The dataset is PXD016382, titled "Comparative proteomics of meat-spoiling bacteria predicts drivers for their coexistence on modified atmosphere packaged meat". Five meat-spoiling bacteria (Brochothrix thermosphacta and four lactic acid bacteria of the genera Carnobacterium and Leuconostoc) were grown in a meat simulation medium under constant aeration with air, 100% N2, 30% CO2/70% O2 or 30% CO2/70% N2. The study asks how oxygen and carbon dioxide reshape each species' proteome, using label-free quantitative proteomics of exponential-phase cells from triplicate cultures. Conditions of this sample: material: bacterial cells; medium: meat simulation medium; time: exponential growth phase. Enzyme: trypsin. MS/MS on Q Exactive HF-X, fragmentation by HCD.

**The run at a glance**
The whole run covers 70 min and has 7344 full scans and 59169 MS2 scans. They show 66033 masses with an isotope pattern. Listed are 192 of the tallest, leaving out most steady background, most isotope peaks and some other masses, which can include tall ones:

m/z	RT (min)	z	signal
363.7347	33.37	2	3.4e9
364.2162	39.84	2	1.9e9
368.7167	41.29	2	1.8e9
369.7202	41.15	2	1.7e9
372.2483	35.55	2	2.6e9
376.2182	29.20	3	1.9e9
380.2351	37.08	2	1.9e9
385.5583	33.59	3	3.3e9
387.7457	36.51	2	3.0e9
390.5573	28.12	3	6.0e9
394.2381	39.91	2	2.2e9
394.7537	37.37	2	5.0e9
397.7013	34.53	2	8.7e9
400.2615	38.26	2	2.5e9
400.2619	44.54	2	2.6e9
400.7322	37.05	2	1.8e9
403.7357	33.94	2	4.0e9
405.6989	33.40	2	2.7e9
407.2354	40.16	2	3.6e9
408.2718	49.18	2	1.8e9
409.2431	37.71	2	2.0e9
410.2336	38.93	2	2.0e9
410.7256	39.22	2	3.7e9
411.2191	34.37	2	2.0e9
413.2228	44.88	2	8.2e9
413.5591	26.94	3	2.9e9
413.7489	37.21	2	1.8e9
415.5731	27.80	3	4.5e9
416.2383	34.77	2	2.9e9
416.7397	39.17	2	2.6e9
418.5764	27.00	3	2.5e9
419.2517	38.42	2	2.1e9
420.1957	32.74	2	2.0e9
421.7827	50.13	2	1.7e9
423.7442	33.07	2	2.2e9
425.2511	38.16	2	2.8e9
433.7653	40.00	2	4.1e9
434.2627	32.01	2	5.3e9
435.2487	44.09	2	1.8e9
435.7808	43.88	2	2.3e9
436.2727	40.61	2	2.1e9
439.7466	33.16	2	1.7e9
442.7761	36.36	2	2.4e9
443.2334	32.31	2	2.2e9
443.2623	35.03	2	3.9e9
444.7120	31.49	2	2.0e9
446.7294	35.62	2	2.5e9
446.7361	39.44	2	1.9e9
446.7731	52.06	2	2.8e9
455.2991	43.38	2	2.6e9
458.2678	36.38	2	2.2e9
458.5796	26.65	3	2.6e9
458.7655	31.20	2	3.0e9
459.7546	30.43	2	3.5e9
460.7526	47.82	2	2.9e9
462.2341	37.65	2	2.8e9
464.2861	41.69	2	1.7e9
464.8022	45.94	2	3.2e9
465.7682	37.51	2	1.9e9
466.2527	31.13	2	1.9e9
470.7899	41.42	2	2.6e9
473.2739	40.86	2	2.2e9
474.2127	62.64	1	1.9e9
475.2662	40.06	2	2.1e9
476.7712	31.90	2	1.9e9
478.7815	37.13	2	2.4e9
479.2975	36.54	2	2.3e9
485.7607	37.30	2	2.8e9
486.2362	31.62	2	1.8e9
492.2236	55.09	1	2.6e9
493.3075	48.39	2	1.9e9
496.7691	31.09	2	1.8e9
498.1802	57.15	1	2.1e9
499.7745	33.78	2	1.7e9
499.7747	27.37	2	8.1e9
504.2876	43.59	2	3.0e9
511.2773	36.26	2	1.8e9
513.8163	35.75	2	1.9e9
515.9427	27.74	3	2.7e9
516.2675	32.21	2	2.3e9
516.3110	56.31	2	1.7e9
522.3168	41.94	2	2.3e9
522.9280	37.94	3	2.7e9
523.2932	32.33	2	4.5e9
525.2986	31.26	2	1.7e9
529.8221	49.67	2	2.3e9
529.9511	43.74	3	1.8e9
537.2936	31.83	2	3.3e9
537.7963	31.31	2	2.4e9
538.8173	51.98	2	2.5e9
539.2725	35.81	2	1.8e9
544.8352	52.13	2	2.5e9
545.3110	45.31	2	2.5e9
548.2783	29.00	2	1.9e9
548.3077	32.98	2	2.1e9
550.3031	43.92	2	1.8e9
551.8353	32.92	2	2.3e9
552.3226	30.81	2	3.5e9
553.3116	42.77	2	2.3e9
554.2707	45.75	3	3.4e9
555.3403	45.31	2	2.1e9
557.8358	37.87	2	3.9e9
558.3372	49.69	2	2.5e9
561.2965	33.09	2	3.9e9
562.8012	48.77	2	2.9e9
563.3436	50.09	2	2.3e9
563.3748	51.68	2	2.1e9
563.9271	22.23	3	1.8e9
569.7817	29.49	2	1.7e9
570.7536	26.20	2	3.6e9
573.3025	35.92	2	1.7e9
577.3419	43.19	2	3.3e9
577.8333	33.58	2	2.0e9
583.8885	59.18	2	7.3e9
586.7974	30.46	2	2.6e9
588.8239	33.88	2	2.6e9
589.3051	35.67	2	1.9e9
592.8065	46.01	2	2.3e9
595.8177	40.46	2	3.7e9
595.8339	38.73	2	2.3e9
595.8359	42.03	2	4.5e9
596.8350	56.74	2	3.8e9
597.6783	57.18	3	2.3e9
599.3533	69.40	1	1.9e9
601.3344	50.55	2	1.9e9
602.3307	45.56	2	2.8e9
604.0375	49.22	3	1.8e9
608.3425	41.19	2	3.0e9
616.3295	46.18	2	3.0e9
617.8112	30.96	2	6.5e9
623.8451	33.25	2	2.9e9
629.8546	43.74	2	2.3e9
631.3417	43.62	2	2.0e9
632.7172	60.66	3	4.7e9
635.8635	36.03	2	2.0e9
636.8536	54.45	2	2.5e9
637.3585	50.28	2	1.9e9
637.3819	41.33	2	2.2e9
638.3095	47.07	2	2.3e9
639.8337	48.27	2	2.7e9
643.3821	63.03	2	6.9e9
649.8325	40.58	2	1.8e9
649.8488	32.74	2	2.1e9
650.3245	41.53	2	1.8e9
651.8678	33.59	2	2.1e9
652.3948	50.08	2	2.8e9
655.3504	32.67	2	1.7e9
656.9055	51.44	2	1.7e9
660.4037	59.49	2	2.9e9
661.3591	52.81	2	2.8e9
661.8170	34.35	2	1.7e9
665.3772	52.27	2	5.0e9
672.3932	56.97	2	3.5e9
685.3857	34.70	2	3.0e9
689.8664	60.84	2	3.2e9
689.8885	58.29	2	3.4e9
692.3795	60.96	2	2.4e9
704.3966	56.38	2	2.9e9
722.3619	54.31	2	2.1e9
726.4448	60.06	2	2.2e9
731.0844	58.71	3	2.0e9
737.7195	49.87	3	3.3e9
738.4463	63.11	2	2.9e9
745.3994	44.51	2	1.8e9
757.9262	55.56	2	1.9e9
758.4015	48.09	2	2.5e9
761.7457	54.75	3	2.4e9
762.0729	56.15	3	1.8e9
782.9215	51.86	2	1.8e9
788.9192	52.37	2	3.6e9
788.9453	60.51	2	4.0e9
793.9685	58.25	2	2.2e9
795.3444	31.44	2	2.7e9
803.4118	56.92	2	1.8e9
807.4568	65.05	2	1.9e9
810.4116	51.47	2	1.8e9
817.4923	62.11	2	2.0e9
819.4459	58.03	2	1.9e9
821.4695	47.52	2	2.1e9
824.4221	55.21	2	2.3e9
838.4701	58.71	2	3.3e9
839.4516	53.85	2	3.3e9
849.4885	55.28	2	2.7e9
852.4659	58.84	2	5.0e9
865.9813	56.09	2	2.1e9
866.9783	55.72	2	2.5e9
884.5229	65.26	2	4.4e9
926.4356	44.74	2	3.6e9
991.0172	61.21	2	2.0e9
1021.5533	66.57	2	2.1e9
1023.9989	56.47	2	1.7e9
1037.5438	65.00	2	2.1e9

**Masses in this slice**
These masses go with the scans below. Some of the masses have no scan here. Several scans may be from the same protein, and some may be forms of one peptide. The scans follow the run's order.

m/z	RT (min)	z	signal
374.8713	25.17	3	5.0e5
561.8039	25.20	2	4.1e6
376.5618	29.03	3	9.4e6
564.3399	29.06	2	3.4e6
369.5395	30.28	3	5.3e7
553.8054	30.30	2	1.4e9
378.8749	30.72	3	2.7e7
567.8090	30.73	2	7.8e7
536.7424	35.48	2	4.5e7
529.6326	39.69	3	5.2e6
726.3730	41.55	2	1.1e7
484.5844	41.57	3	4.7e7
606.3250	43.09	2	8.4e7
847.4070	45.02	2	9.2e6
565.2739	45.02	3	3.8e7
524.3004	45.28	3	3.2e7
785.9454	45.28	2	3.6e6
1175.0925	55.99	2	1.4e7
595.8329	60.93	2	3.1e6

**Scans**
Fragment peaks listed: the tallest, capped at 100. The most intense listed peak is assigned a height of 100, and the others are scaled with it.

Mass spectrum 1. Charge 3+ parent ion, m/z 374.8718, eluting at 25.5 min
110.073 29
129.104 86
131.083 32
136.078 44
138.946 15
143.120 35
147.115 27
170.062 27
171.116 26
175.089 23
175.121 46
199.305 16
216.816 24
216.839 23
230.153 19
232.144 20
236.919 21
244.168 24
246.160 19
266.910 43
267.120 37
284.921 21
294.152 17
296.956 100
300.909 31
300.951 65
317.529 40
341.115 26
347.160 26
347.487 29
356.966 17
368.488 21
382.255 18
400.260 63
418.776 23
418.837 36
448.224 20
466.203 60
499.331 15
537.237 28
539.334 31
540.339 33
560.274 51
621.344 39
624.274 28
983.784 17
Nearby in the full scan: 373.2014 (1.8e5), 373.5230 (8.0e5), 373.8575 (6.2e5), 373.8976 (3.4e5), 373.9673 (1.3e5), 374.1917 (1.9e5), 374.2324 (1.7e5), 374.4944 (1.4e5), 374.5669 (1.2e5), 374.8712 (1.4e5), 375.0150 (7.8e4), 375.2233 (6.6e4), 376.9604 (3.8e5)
Fragment assignments:
129.104 → y1-H2O
400.260 → b4
466.203 → y4
560.274 → y6-CH4SO
624.274 → y6
537.237 → y5
147.115 → y1
230.153 → y2-CH4SO
294.152 → y2
499.331 → b5
Interpretation: KSALVSAGDM(+15.99)K
Probability: 0.99
From: Large ribosomal subunit protein bL35 (rpmI, A0A1D2KL98)

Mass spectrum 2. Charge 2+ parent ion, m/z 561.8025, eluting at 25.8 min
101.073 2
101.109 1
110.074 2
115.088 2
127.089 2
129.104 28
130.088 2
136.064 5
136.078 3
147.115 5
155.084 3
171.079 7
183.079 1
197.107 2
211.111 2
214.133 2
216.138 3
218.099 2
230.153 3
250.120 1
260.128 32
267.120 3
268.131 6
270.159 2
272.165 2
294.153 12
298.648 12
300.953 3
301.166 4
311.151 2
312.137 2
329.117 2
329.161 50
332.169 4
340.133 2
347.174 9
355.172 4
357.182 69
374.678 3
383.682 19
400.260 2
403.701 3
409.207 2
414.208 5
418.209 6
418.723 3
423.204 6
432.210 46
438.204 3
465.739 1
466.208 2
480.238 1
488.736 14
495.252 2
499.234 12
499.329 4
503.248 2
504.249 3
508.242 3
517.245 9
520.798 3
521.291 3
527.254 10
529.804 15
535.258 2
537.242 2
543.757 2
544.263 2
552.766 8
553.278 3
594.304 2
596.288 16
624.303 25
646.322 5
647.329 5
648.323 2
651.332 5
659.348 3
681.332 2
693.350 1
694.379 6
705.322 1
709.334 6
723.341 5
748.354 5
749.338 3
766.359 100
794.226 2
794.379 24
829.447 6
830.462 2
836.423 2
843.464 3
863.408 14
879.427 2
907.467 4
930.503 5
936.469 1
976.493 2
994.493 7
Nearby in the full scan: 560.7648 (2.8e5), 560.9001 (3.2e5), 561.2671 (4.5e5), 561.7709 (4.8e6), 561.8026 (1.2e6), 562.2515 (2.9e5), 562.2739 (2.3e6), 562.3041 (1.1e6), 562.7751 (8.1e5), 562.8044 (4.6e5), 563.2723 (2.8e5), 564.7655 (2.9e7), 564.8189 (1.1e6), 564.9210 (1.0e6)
The same neutral mass as scan 1, in a different charge state and at about the same time. Shared peaks include scan 1's b4, b5, y1, y2, y4 and y5.
Fragment assignments:
129.104 → y1-H2O
529.804 → p-CH4SO 2+
488.736 → b10 2+
294.153 → y2
994.493 → y10
829.447 → b9
930.503 → y10-CH4SO
723.341 → y7
147.115 → y1
499.329 → b5
907.467 → y9
553.278 → p-NH3 2+
230.153 → y2-CH4SO
418.723 → y8 2+
659.348 → y7-CH4SO
843.464 → y9-CH4SO
216.138 → b2
836.423 → y8
400.260 → b4
466.208 → y4
976.493 → b10
537.242 → y5
130.088 → y1-NH3
101.109 → a1
705.322 → y7-H2O
480.238 → b10-NH3 2+
Interpretation: KSALVSAGDM(+15.99)K
Probability: 0.90
From: Large ribosomal subunit protein bL35 (rpmI, A0A1D2KL98)

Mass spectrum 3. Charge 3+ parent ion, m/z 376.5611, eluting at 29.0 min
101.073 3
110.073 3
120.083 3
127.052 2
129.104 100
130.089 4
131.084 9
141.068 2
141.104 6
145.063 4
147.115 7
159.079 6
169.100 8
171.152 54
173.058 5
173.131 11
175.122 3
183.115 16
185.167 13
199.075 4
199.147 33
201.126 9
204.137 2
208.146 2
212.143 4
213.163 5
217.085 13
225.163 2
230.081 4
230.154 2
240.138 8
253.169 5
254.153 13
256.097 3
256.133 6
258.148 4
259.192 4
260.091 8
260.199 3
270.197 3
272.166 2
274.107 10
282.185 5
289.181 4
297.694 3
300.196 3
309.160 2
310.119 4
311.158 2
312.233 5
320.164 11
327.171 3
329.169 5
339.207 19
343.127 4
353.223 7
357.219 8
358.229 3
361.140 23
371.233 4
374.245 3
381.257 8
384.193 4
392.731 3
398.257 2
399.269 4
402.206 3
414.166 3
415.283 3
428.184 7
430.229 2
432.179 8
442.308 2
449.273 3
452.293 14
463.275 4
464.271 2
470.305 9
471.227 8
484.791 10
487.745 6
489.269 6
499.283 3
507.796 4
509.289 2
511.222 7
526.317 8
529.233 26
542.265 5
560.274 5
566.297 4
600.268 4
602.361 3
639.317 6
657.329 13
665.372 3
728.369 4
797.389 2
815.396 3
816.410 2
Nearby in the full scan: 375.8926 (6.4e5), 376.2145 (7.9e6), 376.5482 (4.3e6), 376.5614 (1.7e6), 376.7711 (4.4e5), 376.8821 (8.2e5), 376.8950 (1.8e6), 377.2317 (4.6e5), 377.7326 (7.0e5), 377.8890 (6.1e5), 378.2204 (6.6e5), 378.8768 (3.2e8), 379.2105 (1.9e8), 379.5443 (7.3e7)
Fragment assignments:
129.104 → y1-H2O
526.317 → b4
357.219 → y3-NH3
147.115 → y1
253.169 → b2-NH3
130.089 → y1-NH3
507.796 → y8 2+
270.197 → b2
374.245 → y3
602.361 → y5
101.073 → imm(Q)
260.199 → y2
499.283 → y8-NH3 2+
509.289 → b4-NH3
398.257 → b3
Interpretation: IRQQLDNIK
Probability: 0.90
From: Large ribosomal subunit protein bL35 (rpmI, A0A1D2KL98)

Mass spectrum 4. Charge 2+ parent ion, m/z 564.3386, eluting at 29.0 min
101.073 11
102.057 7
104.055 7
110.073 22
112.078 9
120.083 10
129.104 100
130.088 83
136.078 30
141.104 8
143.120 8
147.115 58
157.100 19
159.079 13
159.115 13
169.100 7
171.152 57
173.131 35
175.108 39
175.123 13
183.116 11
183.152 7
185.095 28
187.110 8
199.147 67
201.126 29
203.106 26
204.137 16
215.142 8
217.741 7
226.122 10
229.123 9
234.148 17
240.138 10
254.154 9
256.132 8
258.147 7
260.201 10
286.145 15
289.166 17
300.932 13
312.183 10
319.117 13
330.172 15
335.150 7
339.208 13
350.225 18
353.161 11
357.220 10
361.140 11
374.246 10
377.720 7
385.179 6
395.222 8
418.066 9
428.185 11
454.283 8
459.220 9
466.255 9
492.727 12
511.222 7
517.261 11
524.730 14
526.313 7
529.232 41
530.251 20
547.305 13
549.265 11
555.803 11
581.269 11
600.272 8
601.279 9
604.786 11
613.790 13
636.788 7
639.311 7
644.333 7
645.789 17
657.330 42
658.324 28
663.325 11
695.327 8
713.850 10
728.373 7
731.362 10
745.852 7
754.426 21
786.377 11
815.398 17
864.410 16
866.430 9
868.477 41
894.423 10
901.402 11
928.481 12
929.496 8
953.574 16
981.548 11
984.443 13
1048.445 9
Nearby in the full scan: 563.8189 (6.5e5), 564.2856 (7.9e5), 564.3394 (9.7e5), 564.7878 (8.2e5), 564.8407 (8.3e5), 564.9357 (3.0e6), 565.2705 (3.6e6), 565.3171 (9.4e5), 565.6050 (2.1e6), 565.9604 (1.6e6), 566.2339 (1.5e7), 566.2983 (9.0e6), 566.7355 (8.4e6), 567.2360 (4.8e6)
Same neutral mass as scan 3, at another charge and at about the same time. Shared peaks include scan 3's b4, y1, y2 and y3.
Fragment assignments:
129.104 → y1-H2O
130.088 → y1-NH3
147.115 → y1
868.477 → b7
754.426 → b6
981.548 → b8
101.073 → imm(Q)
374.246 → y3
260.201 → y2
357.220 → y3-NH3
377.720 → b6 2+
526.313 → b4
Interpretation: IRQQLDNIK
Probability: 0.90
From: Large ribosomal subunit protein bL35 (rpmI, A0A1D2KL98)
Likely also present: TTTVEIM(+15.99)DQQAM(+15.99)HR, 3+, precursor 564.94. Ions: y1 175.123, b2 203.106, y2 312.183, y3 459.220, y6 786.377, y7 901.402, y8 1048.445

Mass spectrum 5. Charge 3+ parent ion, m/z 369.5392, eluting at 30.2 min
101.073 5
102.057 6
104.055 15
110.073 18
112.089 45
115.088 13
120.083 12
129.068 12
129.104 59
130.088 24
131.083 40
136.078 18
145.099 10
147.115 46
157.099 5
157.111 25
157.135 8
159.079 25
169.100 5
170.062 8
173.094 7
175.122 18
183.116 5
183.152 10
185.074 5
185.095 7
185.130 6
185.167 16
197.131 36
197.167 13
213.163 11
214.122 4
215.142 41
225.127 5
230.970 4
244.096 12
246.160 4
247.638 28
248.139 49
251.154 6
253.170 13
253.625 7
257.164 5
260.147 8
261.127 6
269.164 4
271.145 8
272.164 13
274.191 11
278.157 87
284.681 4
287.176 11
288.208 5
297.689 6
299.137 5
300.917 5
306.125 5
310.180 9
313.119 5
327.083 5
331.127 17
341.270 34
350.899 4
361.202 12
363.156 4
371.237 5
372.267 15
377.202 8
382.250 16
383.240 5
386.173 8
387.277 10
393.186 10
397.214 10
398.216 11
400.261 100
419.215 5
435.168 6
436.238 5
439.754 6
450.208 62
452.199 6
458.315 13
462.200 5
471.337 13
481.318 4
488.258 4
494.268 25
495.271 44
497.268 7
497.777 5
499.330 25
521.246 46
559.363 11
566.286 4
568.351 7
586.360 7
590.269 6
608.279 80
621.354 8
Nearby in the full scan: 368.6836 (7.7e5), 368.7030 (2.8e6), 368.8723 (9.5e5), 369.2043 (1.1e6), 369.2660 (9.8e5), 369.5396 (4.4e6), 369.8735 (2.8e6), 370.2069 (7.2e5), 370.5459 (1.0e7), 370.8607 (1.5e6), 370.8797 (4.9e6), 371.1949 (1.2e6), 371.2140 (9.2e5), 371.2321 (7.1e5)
Compared with scan 2, this peptide measures about 15.99 Da lighter. Recurring here: that scan's b4, b5 and y1. Shifted by that mass: that scan's y2 to 278.157, y4 to 450.208, y5 to 521.246.
Fragment assignments:
400.261 → b4
278.157 → y2
608.279 → y6
450.208 → y4
129.104 → y1-H2O
147.115 → y1
521.246 → y5
499.330 → b5
130.088 → y1-NH3
331.127 → internal SAGD
382.250 → b4-H2O
372.267 → a4
104.055 → imm(M)
272.164 → internal SAL
471.337 → a5
244.096 → internal AGD
287.176 → b3
393.186 → y3
260.147 → y2-H2O
568.351 → b6-H2O
586.360 → b6
590.269 → y6-H2O
261.127 → y5 2+
371.237 → internal SALV
284.681 → b6-H2O 2+
269.164 → b3-H2O
481.318 → b5-H2O
Interpretation: KSALVSAGDMK
Probability: 0.99
From: Large ribosomal subunit protein bL35 (rpmI, A0A1D2KL98)

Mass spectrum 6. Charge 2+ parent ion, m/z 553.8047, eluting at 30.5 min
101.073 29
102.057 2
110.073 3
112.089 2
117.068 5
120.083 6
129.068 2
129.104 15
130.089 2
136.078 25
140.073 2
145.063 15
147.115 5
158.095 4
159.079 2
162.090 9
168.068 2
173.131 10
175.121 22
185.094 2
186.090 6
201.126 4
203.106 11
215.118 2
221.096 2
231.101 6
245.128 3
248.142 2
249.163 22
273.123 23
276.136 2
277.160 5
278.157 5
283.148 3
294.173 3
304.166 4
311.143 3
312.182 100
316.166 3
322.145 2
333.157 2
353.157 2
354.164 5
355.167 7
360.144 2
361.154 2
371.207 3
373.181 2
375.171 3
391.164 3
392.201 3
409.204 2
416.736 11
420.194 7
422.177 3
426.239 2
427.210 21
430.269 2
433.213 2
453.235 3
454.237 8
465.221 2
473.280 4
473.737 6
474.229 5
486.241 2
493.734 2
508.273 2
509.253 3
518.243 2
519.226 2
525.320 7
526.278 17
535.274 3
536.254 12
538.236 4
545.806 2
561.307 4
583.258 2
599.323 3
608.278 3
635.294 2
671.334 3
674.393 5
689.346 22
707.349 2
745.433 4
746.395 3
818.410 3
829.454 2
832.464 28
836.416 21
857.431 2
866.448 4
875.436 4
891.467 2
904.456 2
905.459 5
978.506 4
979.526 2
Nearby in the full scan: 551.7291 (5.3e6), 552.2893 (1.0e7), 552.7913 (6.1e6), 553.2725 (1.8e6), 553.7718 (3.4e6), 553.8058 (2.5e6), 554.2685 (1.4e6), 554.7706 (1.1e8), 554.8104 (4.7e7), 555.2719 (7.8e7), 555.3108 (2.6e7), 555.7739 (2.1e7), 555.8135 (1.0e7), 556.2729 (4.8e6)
The same neutral mass as scan 5, in a different charge state and at about the same time. Recurring here: that scan's y1, y2 and y6.
Fragment assignments:
129.104 → y1-H2O
147.115 → y1
278.157 → y2
978.506 → y10
375.171 → y3-H2O
608.278 → y6
130.089 → y1-NH3
707.349 → y7
891.467 → y9
829.454 → b9
Interpretation: KSALVSAGDMK
Probability: 0.90
From: Large ribosomal subunit protein bL35 (rpmI, A0A1D2KL98)

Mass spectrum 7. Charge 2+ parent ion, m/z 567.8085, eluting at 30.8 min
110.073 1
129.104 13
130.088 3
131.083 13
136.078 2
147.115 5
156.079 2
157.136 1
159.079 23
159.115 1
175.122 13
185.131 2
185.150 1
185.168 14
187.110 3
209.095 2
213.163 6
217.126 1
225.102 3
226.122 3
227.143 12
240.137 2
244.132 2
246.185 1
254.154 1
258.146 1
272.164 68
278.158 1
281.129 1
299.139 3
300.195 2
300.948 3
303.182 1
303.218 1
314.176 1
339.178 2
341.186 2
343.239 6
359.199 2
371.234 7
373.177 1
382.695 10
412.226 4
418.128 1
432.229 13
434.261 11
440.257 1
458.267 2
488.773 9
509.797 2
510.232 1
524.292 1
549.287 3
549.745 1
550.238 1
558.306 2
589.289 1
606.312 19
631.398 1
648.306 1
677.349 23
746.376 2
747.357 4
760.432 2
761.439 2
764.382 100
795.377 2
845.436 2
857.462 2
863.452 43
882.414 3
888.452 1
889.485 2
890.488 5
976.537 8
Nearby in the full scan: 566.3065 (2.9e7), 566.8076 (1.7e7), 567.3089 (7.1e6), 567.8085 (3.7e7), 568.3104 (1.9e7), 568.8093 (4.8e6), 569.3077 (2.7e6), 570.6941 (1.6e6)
Fragment assignments:
764.382 → y7
272.164 → b3
863.452 → y8
677.349 → y6
159.079 → b2
606.312 → y5
185.168 → internal LV-CO
432.229 → y8 2+
131.083 → a2
175.122 → y1
434.261 → y3
382.695 → y7 2+
488.773 → y9 2+
976.537 → y9
371.234 → b4
343.239 → a4
213.163 → internal LV
747.357 → y7-NH3
549.287 → y4
187.110 → internal VS
746.376 → y7-H2O
300.195 → internal LVS
240.137 → internal VSA-H2O
845.436 → y8-H2O
339.178 → y6 2+
458.267 → b5
185.131 → internal AL
589.289 → y5-NH3
258.146 → internal VSA
159.115 → internal VS-CO
303.218 → y2
524.292 → y10 2+
254.154 → b3-H2O
157.136 → internal AL-CO
440.257 → b5-H2O
Interpretation: SALVSAGDMKR
Probability: 0.99
From: Large ribosomal subunit protein bL35 (rpmI, A0A1D2KL98)

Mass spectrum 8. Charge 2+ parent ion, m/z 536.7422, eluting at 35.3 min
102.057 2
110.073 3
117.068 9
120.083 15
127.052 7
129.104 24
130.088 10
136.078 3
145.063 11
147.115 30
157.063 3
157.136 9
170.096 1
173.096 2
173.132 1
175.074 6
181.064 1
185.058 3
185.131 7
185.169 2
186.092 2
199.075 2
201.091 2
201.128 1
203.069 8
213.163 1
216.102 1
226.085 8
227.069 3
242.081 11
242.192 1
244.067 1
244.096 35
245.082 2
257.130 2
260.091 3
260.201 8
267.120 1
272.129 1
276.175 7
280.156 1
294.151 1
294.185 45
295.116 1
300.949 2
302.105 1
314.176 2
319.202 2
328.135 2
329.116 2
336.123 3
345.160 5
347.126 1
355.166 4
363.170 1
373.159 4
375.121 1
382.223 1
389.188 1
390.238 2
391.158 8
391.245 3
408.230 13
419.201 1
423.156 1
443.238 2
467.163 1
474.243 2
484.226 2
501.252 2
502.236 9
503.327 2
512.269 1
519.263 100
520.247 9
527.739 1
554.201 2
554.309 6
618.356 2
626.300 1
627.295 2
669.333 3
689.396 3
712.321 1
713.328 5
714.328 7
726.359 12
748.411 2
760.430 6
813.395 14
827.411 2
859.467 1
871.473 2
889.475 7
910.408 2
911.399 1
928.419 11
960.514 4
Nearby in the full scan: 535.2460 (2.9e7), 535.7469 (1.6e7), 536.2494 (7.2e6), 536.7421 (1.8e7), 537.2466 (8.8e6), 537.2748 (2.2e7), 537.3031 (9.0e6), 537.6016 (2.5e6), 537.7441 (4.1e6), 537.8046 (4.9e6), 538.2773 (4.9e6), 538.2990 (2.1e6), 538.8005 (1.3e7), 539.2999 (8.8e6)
Fragment assignments:
147.115 → y1
129.104 → y1-H2O
813.395 → y7
726.359 → y6
145.063 → b2
928.419 → y8
242.081 → b3-H2O
130.088 → y1-NH3
117.068 → a2
260.201 → y2
127.052 → b2-H2O
554.309 → y4
355.166 → y6-NH3 2+
260.091 → b3
669.333 → y5
136.078 → imm(Y)
391.245 → y3
336.123 → internal GDY
910.408 → y8-H2O
329.116 → b4-H2O
527.739 → p-H2O 2+
347.126 → b4
242.192 → y2-H2O
375.121 → internal DSGD
423.156 → internal SGDY
467.163 → internal GDYM
911.399 → y8-NH3
Interpretation: GSDSGDYMLK
Probability: 0.99
From: Putative aldehyde dehydrogenase AldA (BTBSAS_90104, A0A1D2JTI4)

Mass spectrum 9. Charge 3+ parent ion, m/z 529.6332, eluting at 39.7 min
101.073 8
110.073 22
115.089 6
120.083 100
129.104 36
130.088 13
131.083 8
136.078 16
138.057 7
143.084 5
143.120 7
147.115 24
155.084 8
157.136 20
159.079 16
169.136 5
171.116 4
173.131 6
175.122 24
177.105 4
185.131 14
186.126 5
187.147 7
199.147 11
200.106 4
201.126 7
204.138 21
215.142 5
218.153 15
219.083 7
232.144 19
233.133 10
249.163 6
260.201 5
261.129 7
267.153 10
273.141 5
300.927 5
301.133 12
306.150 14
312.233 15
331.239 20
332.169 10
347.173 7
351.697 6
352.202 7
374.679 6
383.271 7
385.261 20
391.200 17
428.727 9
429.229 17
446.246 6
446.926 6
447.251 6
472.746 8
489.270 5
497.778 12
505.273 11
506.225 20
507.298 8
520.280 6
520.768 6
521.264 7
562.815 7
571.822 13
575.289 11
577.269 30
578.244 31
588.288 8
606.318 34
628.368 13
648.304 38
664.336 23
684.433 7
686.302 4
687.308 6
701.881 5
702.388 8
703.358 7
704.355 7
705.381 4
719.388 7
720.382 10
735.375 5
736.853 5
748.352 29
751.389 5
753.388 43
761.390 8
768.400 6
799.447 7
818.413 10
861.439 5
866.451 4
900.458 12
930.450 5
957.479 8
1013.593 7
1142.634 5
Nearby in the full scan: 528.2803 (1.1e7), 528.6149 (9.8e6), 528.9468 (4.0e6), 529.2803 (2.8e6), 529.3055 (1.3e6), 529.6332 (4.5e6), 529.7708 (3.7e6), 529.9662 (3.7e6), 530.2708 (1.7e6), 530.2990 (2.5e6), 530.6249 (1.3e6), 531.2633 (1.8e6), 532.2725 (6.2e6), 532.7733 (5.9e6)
Fragment assignments:
175.122 → y1
385.261 → y3
157.136 → a2
185.131 → b2
628.368 → y11 2+
571.822 → y10 2+
332.169 → b3
507.298 → y9 2+
799.447 → y7
1013.593 → y9
562.815 → y10-H2O 2+
1142.634 → y10
701.881 → y12 2+
Interpretation: LAM(+15.99)IETLDNGKPIR
Probability: 0.90
From: Putative aldehyde dehydrogenase AldA (BTBSAS_90104, A0A1D2JTI4)

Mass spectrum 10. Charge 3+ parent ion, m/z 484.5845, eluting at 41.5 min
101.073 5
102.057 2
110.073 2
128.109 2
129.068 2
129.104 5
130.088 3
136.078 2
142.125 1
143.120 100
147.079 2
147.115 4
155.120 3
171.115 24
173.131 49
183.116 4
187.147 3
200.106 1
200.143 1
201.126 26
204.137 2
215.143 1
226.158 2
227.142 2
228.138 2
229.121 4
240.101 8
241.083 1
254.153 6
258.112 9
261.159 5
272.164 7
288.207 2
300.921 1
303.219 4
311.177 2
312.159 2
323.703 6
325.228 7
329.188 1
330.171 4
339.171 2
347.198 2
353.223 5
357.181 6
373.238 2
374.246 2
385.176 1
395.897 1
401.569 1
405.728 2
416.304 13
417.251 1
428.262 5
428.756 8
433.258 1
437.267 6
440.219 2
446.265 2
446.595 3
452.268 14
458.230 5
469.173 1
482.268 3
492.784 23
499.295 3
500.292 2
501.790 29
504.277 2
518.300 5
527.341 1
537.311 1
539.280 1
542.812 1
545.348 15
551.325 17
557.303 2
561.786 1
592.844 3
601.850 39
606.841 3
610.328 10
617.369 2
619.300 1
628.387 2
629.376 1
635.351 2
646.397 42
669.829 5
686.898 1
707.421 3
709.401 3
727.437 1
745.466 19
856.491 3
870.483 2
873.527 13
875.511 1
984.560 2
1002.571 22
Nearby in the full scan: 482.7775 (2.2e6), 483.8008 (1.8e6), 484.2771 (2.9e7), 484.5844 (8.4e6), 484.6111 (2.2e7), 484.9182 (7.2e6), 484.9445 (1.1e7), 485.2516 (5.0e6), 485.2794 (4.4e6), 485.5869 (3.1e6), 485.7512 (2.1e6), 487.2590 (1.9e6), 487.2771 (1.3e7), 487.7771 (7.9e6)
Fragment assignments:
261.159 → y3
129.104 → y1-H2O
669.829 → y12 2+
147.115 → y1
330.171 → b3
707.421 → y7
130.088 → y1-NH3
187.147 → a2
110.073 → imm(H)
312.159 → b3-H2O
870.483 → y8
136.078 → imm(Y)
374.246 → y4
204.137 → y2
504.277 → y9 2+
215.143 → b2
537.311 → y5
619.300 → y11 2+
561.786 → y10 2+
Interpretation: ITDDHYGLYIGGK
Probability: 0.90
From: Putative aldehyde dehydrogenase AldA (BTBSAS_90104, A0A1D2JTI4)

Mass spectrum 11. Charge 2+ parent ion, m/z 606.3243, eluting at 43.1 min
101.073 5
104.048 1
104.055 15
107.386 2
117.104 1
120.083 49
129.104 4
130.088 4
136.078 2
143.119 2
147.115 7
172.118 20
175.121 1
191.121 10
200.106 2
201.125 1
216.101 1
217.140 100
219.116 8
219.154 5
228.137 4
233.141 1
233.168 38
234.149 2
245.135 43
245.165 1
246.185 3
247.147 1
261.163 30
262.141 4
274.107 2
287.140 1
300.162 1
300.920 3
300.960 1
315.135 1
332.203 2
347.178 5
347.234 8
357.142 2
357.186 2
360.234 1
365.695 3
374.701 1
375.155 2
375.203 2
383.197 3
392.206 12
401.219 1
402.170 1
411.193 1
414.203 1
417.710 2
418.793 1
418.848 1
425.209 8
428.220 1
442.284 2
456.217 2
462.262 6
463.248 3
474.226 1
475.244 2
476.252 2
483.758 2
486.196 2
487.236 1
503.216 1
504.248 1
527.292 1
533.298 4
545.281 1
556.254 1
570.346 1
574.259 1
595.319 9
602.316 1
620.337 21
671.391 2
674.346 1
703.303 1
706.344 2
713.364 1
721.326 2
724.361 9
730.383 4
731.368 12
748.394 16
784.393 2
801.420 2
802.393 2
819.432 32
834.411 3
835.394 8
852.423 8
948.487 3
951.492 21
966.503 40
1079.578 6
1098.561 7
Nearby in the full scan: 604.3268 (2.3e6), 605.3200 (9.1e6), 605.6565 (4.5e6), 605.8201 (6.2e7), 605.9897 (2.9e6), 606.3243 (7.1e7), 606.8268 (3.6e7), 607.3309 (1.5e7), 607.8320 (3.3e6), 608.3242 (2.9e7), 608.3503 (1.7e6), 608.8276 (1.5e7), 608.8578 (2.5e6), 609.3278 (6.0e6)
Fragment assignments:
120.083 → imm(F)
233.168 → a2
261.163 → b2
951.492 → y8
724.361 → y6
595.319 → y5
835.394 → y7-NH3
425.209 → y3
852.423 → y7
147.115 → y1
1098.561 → y9
101.073 → imm(Q)
129.104 → y1-H2O
262.141 → y2
130.088 → y1-NH3
834.411 → y7-H2O
136.078 → imm(Y)
417.710 → y7-H2O 2+
706.344 → y6-H2O
476.252 → y8 2+
315.135 → internal QEG
414.203 → internal VQEG
428.220 → internal QEGI
360.234 → b3
300.162 → internal EGI
504.248 → internal FVQE
Interpretation: IFVQEGIYDK
Probability: 0.90
From: Putative aldehyde dehydrogenase AldA (BTBSAS_90104, A0A1D2JTI4)
Likely also present: MLFAQSADTVK, 2+, precursor 605.82. Ions: b2 245.135, y2 246.185, y3 347.234, b3 392.206, y4 462.262, y5 533.298, y6 620.337, y7 748.394, y8 819.432, y9 966.503

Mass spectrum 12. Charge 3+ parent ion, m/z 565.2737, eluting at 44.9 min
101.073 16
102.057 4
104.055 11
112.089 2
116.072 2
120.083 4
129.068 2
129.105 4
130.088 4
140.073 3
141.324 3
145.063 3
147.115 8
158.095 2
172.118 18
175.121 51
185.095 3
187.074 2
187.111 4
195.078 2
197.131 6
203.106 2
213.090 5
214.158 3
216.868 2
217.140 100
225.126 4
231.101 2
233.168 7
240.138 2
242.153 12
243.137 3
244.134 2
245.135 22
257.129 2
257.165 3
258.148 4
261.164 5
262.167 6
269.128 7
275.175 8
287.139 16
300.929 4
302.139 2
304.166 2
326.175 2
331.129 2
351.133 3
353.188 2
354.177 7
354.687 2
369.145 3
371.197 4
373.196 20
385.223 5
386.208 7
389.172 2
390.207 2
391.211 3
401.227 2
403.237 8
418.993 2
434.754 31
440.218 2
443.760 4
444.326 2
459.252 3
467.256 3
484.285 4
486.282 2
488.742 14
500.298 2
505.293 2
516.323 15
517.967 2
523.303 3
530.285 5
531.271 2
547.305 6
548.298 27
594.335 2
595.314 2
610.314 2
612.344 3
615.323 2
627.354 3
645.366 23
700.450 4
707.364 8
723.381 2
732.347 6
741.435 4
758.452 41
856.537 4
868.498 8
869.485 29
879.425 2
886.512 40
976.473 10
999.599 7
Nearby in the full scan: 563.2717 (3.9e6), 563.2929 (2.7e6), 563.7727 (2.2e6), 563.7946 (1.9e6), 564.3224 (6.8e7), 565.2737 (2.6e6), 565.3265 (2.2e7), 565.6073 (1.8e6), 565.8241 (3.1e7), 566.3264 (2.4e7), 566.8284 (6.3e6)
Fragment assignments:
175.121 → y1
488.742 → y8 2+
976.473 → y8
732.347 → y6
213.090 → b2-H2O
102.057 → a1
120.083 → imm(F)
459.252 → y3
203.106 → a2
231.101 → b2
879.425 → y7
112.089 → imm(R-NH3)
158.095 → y1-NH3
440.218 → y7 2+
Interpretation: ETSSVDVPFSADHFR
Probability: 0.90
From: Putative aldehyde dehydrogenase AldA (BTBSAS_90104, A0A1D2JTI4)
Likely also present: MIQLELQQK, 2+, precursor 565.82. Ions: y1 147.115, b2 245.135, y2 275.175, b3 373.196, y3 403.237, b4 486.282, y4 516.323, b5 615.323, y5 645.366, y6 758.452, y7 886.512, y8 999.599

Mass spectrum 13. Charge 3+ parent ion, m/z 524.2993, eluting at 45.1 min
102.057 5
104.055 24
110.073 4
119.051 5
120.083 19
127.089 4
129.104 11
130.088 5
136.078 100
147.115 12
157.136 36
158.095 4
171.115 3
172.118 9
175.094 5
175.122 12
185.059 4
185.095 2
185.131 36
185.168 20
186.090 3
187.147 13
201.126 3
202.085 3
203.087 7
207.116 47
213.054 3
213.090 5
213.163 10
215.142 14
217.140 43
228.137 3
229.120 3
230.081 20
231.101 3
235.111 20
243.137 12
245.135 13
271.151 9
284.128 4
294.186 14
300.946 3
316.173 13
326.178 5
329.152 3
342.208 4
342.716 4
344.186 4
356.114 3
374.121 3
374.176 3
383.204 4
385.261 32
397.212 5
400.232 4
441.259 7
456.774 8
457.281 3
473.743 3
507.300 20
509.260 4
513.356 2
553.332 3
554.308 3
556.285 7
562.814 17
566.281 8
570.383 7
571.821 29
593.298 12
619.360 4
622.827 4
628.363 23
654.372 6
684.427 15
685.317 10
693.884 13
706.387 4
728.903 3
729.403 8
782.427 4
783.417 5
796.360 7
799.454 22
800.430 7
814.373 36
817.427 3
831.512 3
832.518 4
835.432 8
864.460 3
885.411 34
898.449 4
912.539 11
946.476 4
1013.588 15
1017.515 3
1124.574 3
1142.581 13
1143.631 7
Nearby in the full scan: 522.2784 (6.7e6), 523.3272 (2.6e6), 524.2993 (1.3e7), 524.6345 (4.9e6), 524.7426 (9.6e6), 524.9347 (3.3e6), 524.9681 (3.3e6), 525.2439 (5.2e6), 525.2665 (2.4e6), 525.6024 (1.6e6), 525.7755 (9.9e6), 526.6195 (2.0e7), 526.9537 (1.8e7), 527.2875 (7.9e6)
Relative to scan 9, the neutral mass is about 16.00 Da lighter. The peaks in common include scan 9's b2, y1, y3, y7, y9, y9 2+, y10 2+ and y11 2+. Moved by the same mass, divided by the ion's charge: that scan's b3 to 316.173, y12 2+ to 693.884.
Fragment assignments:
157.136 → a2
185.131 → b2
385.261 → y3
571.821 → y10 2+
104.055 → imm(M)
628.363 → y11 2+
799.454 → y7
507.300 → y9 2+
562.814 → y10-H2O 2+
1013.588 → y9
684.427 → y6
693.884 → y12 2+
316.173 → b3
175.122 → y1
912.539 → y8
729.403 → y13 2+
456.774 → y8 2+
570.383 → y5
102.057 → imm(E)
326.178 → internal IET-H2O
782.427 → y7-NH3
342.716 → y6 2+
400.232 → y7 2+
344.186 → internal IET
158.095 → y1-NH3
619.360 → y11-H2O 2+
513.356 → y4
Interpretation: LAMIETLDNGKPIR
Probability: 0.99
From: Putative aldehyde dehydrogenase AldA (BTBSAS_90104, A0A1D2JTI4)

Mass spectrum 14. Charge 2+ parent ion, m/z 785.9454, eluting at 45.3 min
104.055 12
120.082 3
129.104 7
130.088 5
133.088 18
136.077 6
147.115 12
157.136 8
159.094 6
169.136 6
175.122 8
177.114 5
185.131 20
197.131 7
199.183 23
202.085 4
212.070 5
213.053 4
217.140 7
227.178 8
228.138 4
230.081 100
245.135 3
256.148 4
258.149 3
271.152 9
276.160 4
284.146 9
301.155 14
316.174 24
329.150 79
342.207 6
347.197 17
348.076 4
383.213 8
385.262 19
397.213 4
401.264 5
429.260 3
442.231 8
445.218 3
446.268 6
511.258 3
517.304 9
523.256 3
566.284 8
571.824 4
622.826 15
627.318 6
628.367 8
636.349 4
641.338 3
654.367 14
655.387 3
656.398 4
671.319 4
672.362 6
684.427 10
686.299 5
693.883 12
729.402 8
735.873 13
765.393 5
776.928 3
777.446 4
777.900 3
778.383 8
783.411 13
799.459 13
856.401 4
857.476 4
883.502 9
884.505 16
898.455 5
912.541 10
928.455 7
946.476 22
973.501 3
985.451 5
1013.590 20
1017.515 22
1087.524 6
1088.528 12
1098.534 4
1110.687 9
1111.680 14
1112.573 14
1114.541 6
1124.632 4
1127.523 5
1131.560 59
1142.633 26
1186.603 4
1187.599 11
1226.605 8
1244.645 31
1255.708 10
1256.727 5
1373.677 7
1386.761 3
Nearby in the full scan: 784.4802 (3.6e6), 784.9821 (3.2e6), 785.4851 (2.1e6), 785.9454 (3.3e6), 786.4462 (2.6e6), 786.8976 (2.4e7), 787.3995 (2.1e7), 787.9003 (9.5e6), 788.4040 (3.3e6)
The same neutral mass as scan 13, at another charge and at about the same time. Shared peaks include that scan's y6, y7, y8, y9, y10 2+, y11 2+, y12 2+ and y13 2+.
Fragment assignments:
1142.633 → y10
316.174 → b3
185.131 → b2
1013.590 → y9
385.262 → y3
799.459 → y7
104.055 → imm(M)
693.883 → y12 2+
1255.708 → y11
912.541 → y8
684.427 → y6
157.136 → a2
175.122 → y1
729.402 → y13 2+
628.367 → y11 2+
401.264 → a4
571.824 → y10 2+
1124.632 → y10-H2O
1386.761 → y12
429.260 → b4
641.338 → b6-H2O
Interpretation: LAMIETLDNGKPIR
Probability: 0.99
From: Putative aldehyde dehydrogenase AldA (BTBSAS_90104, A0A1D2JTI4)
Likely also present: DNVINAYEHAVAEK, 2+, precursor 786.90. Ions: y1 147.115, b2 230.081, y2 276.160, b3 329.150, y3 347.197, y4 446.268, y5 517.304, b6 627.318, y6 654.367, y7 783.411, y8 946.476, y9 1017.515, b10 1127.523, y10 1131.560, b11 1226.605, y11 1244.645

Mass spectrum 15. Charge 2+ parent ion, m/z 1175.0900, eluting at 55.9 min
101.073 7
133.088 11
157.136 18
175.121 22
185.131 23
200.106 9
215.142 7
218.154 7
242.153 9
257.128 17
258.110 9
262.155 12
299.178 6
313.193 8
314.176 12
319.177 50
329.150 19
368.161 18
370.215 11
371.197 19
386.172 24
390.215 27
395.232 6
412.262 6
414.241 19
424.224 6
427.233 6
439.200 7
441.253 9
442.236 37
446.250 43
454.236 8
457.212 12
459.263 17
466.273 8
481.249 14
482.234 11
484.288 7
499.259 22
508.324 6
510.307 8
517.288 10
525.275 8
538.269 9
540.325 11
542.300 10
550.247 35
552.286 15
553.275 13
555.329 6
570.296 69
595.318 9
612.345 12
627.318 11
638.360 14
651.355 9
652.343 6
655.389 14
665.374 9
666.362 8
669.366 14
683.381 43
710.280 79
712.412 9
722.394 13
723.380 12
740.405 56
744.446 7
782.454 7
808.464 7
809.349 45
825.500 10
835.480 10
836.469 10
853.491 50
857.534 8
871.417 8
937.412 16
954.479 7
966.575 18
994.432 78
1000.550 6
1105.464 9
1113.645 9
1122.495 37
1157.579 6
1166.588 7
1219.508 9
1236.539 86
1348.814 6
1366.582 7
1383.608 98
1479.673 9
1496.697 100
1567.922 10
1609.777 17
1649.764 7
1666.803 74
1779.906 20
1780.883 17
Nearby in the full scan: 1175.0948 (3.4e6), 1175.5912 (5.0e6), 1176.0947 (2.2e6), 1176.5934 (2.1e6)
Fragment assignments:
1496.697 → y13
1383.608 → y12
1236.539 → y11
710.280 → y6
994.432 → y9
1666.803 → y15
570.296 → b6
740.405 → b8
853.491 → b9
319.177 → y3
809.349 → y7
683.381 → b7
1122.495 → y10
442.236 → b5
550.247 → y5
390.215 → y4
386.172 → internal EGAQ
185.131 → b2
175.121 → y1
371.197 → b4
414.241 → a5
966.575 → b10
157.136 → a2
257.128 → internal GAQ
1609.777 → y14
937.412 → y8
552.286 → b6-H2O
655.389 → a7
553.275 → b6-NH3
722.394 → b8-H2O
262.155 → y2
314.176 → b3
723.380 → b8-NH3
370.215 → internal GAQL
542.300 → a6
835.480 → b9-H2O
825.500 → a9
836.469 → b9-NH3
258.110 → internal EGA
200.106 → internal AQ
1219.508 → y11-NH3
712.412 → a8
242.153 → internal QL
1113.645 → b11
1479.673 → y13-NH3
665.374 → b7-H2O
1105.464 → y10-NH3
313.193 → internal AQL
666.362 → b7-NH3
954.479 → y17 2+
1166.588 → p-NH3 2+
1366.582 → y12-NH3
1649.764 → y15-NH3
101.073 → imm(Q)
299.178 → internal QLG
412.262 → internal QLGI
424.224 → b5-H2O
Interpretation: AIEGAQLGILFNQGQVC(+57.02)C(+57.02)AGSR
Probability: 0.99
From: Putative aldehyde dehydrogenase AldA (BTBSAS_90104, A0A1D2JTI4)

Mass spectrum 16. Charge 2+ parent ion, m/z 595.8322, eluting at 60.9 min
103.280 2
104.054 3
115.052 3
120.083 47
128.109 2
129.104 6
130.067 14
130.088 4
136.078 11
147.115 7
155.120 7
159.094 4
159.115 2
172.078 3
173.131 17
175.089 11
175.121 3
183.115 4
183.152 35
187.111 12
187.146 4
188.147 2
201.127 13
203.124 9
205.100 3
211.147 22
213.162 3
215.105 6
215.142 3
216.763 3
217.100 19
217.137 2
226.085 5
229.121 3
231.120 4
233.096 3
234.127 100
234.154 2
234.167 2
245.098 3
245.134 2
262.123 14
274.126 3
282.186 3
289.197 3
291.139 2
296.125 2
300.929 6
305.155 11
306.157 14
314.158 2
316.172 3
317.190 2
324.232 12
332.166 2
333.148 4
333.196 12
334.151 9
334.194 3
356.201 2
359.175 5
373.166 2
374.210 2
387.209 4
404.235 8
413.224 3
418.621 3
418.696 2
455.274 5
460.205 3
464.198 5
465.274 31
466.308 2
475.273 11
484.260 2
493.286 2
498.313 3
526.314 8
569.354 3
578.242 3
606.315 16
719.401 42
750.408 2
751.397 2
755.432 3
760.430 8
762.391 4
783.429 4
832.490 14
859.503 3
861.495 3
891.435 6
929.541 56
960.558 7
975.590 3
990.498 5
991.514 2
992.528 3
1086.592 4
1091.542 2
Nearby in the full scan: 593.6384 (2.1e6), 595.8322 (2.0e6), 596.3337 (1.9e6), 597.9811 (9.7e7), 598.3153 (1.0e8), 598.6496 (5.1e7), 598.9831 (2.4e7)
Fragment assignments:
234.127 → a2
929.541 → y8
120.083 → imm(F)
719.401 → y6
183.152 → internal PI-CO
465.274 → y8 2+
211.147 → internal PI
606.315 → y5
262.123 → b2
832.490 → y7
333.196 → y2
324.232 → internal PIL
475.273 → y4
404.235 → y3
526.314 → internal PILMA
147.115 → y1
129.104 → y1-H2O
359.175 → b3
455.274 → internal PILM
130.088 → y1-NH3
387.209 → y3-NH3
159.094 → imm(W)
460.205 → internal MAAW
104.054 → imm(M)
245.098 → b2-NH3
274.126 → internal MAA
316.172 → y2-NH3
245.134 → internal FP
217.137 → internal FP-CO
Interpretation: NFPILMAAWK
Probability: 0.99
From: Putative aldehyde dehydrogenase AldA (BTBSAS_90104, A0A1D2JTI4)

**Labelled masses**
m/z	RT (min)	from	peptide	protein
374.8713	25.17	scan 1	KSALVSAGDM(+15.99)K	rpmI
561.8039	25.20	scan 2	KSALVSAGDM(+15.99)K	rpmI
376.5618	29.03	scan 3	IRQQLDNIK	rpmI
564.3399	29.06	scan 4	IRQQLDNIK	rpmI
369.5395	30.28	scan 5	KSALVSAGDMK	rpmI
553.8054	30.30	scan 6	KSALVSAGDMK	rpmI
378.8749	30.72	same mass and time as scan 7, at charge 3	SALVSAGDMKR	rpmI
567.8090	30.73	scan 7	SALVSAGDMKR	rpmI
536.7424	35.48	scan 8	GSDSGDYMLK	Putative aldehyde dehydrogenase AldA (A0A1D2JTI4)
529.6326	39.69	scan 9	LAM(+15.99)IETLDNGKPIR	Putative aldehyde dehydrogenase AldA (A0A1D2JTI4)
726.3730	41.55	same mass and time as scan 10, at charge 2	ITDDHYGLYIGGK	Putative aldehyde dehydrogenase AldA (A0A1D2JTI4)
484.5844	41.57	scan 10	ITDDHYGLYIGGK	Putative aldehyde dehydrogenase AldA (A0A1D2JTI4)
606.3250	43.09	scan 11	IFVQEGIYDK	Putative aldehyde dehydrogenase AldA (A0A1D2JTI4)
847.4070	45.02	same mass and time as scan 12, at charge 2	ETSSVDVPFSADHFR	Putative aldehyde dehydrogenase AldA (A0A1D2JTI4)
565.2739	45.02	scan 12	ETSSVDVPFSADHFR	Putative aldehyde dehydrogenase AldA (A0A1D2JTI4)
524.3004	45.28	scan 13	LAMIETLDNGKPIR	Putative aldehyde dehydrogenase AldA (A0A1D2JTI4)
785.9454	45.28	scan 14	LAMIETLDNGKPIR	Putative aldehyde dehydrogenase AldA (A0A1D2JTI4)
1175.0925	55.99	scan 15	AIEGAQLGILFNQGQVC(+57.02)C(+57.02)AGSR	Putative aldehyde dehydrogenase AldA (A0A1D2JTI4)
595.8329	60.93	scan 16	NFPILMAAWK	Putative aldehyde dehydrogenase AldA (A0A1D2JTI4)

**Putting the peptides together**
- Scans 1, 2, 3, 4, 5, 6 and 7: 3 peptides of Large ribosomal subunit protein bL35 (rpmI, A0A1D2KL98). These scans cover residues 46-66 of its 66 residues.
- Scans 8, 9, 10, 11, 12, 13, 14, 15 and 16: 7 peptides of Putative aldehyde dehydrogenase AldA (BTBSAS_90104, A0A1D2JTI4). These scans cover residues 4-16, 88-116, 155-164, 210-219 and 270-301 of its 491 residues.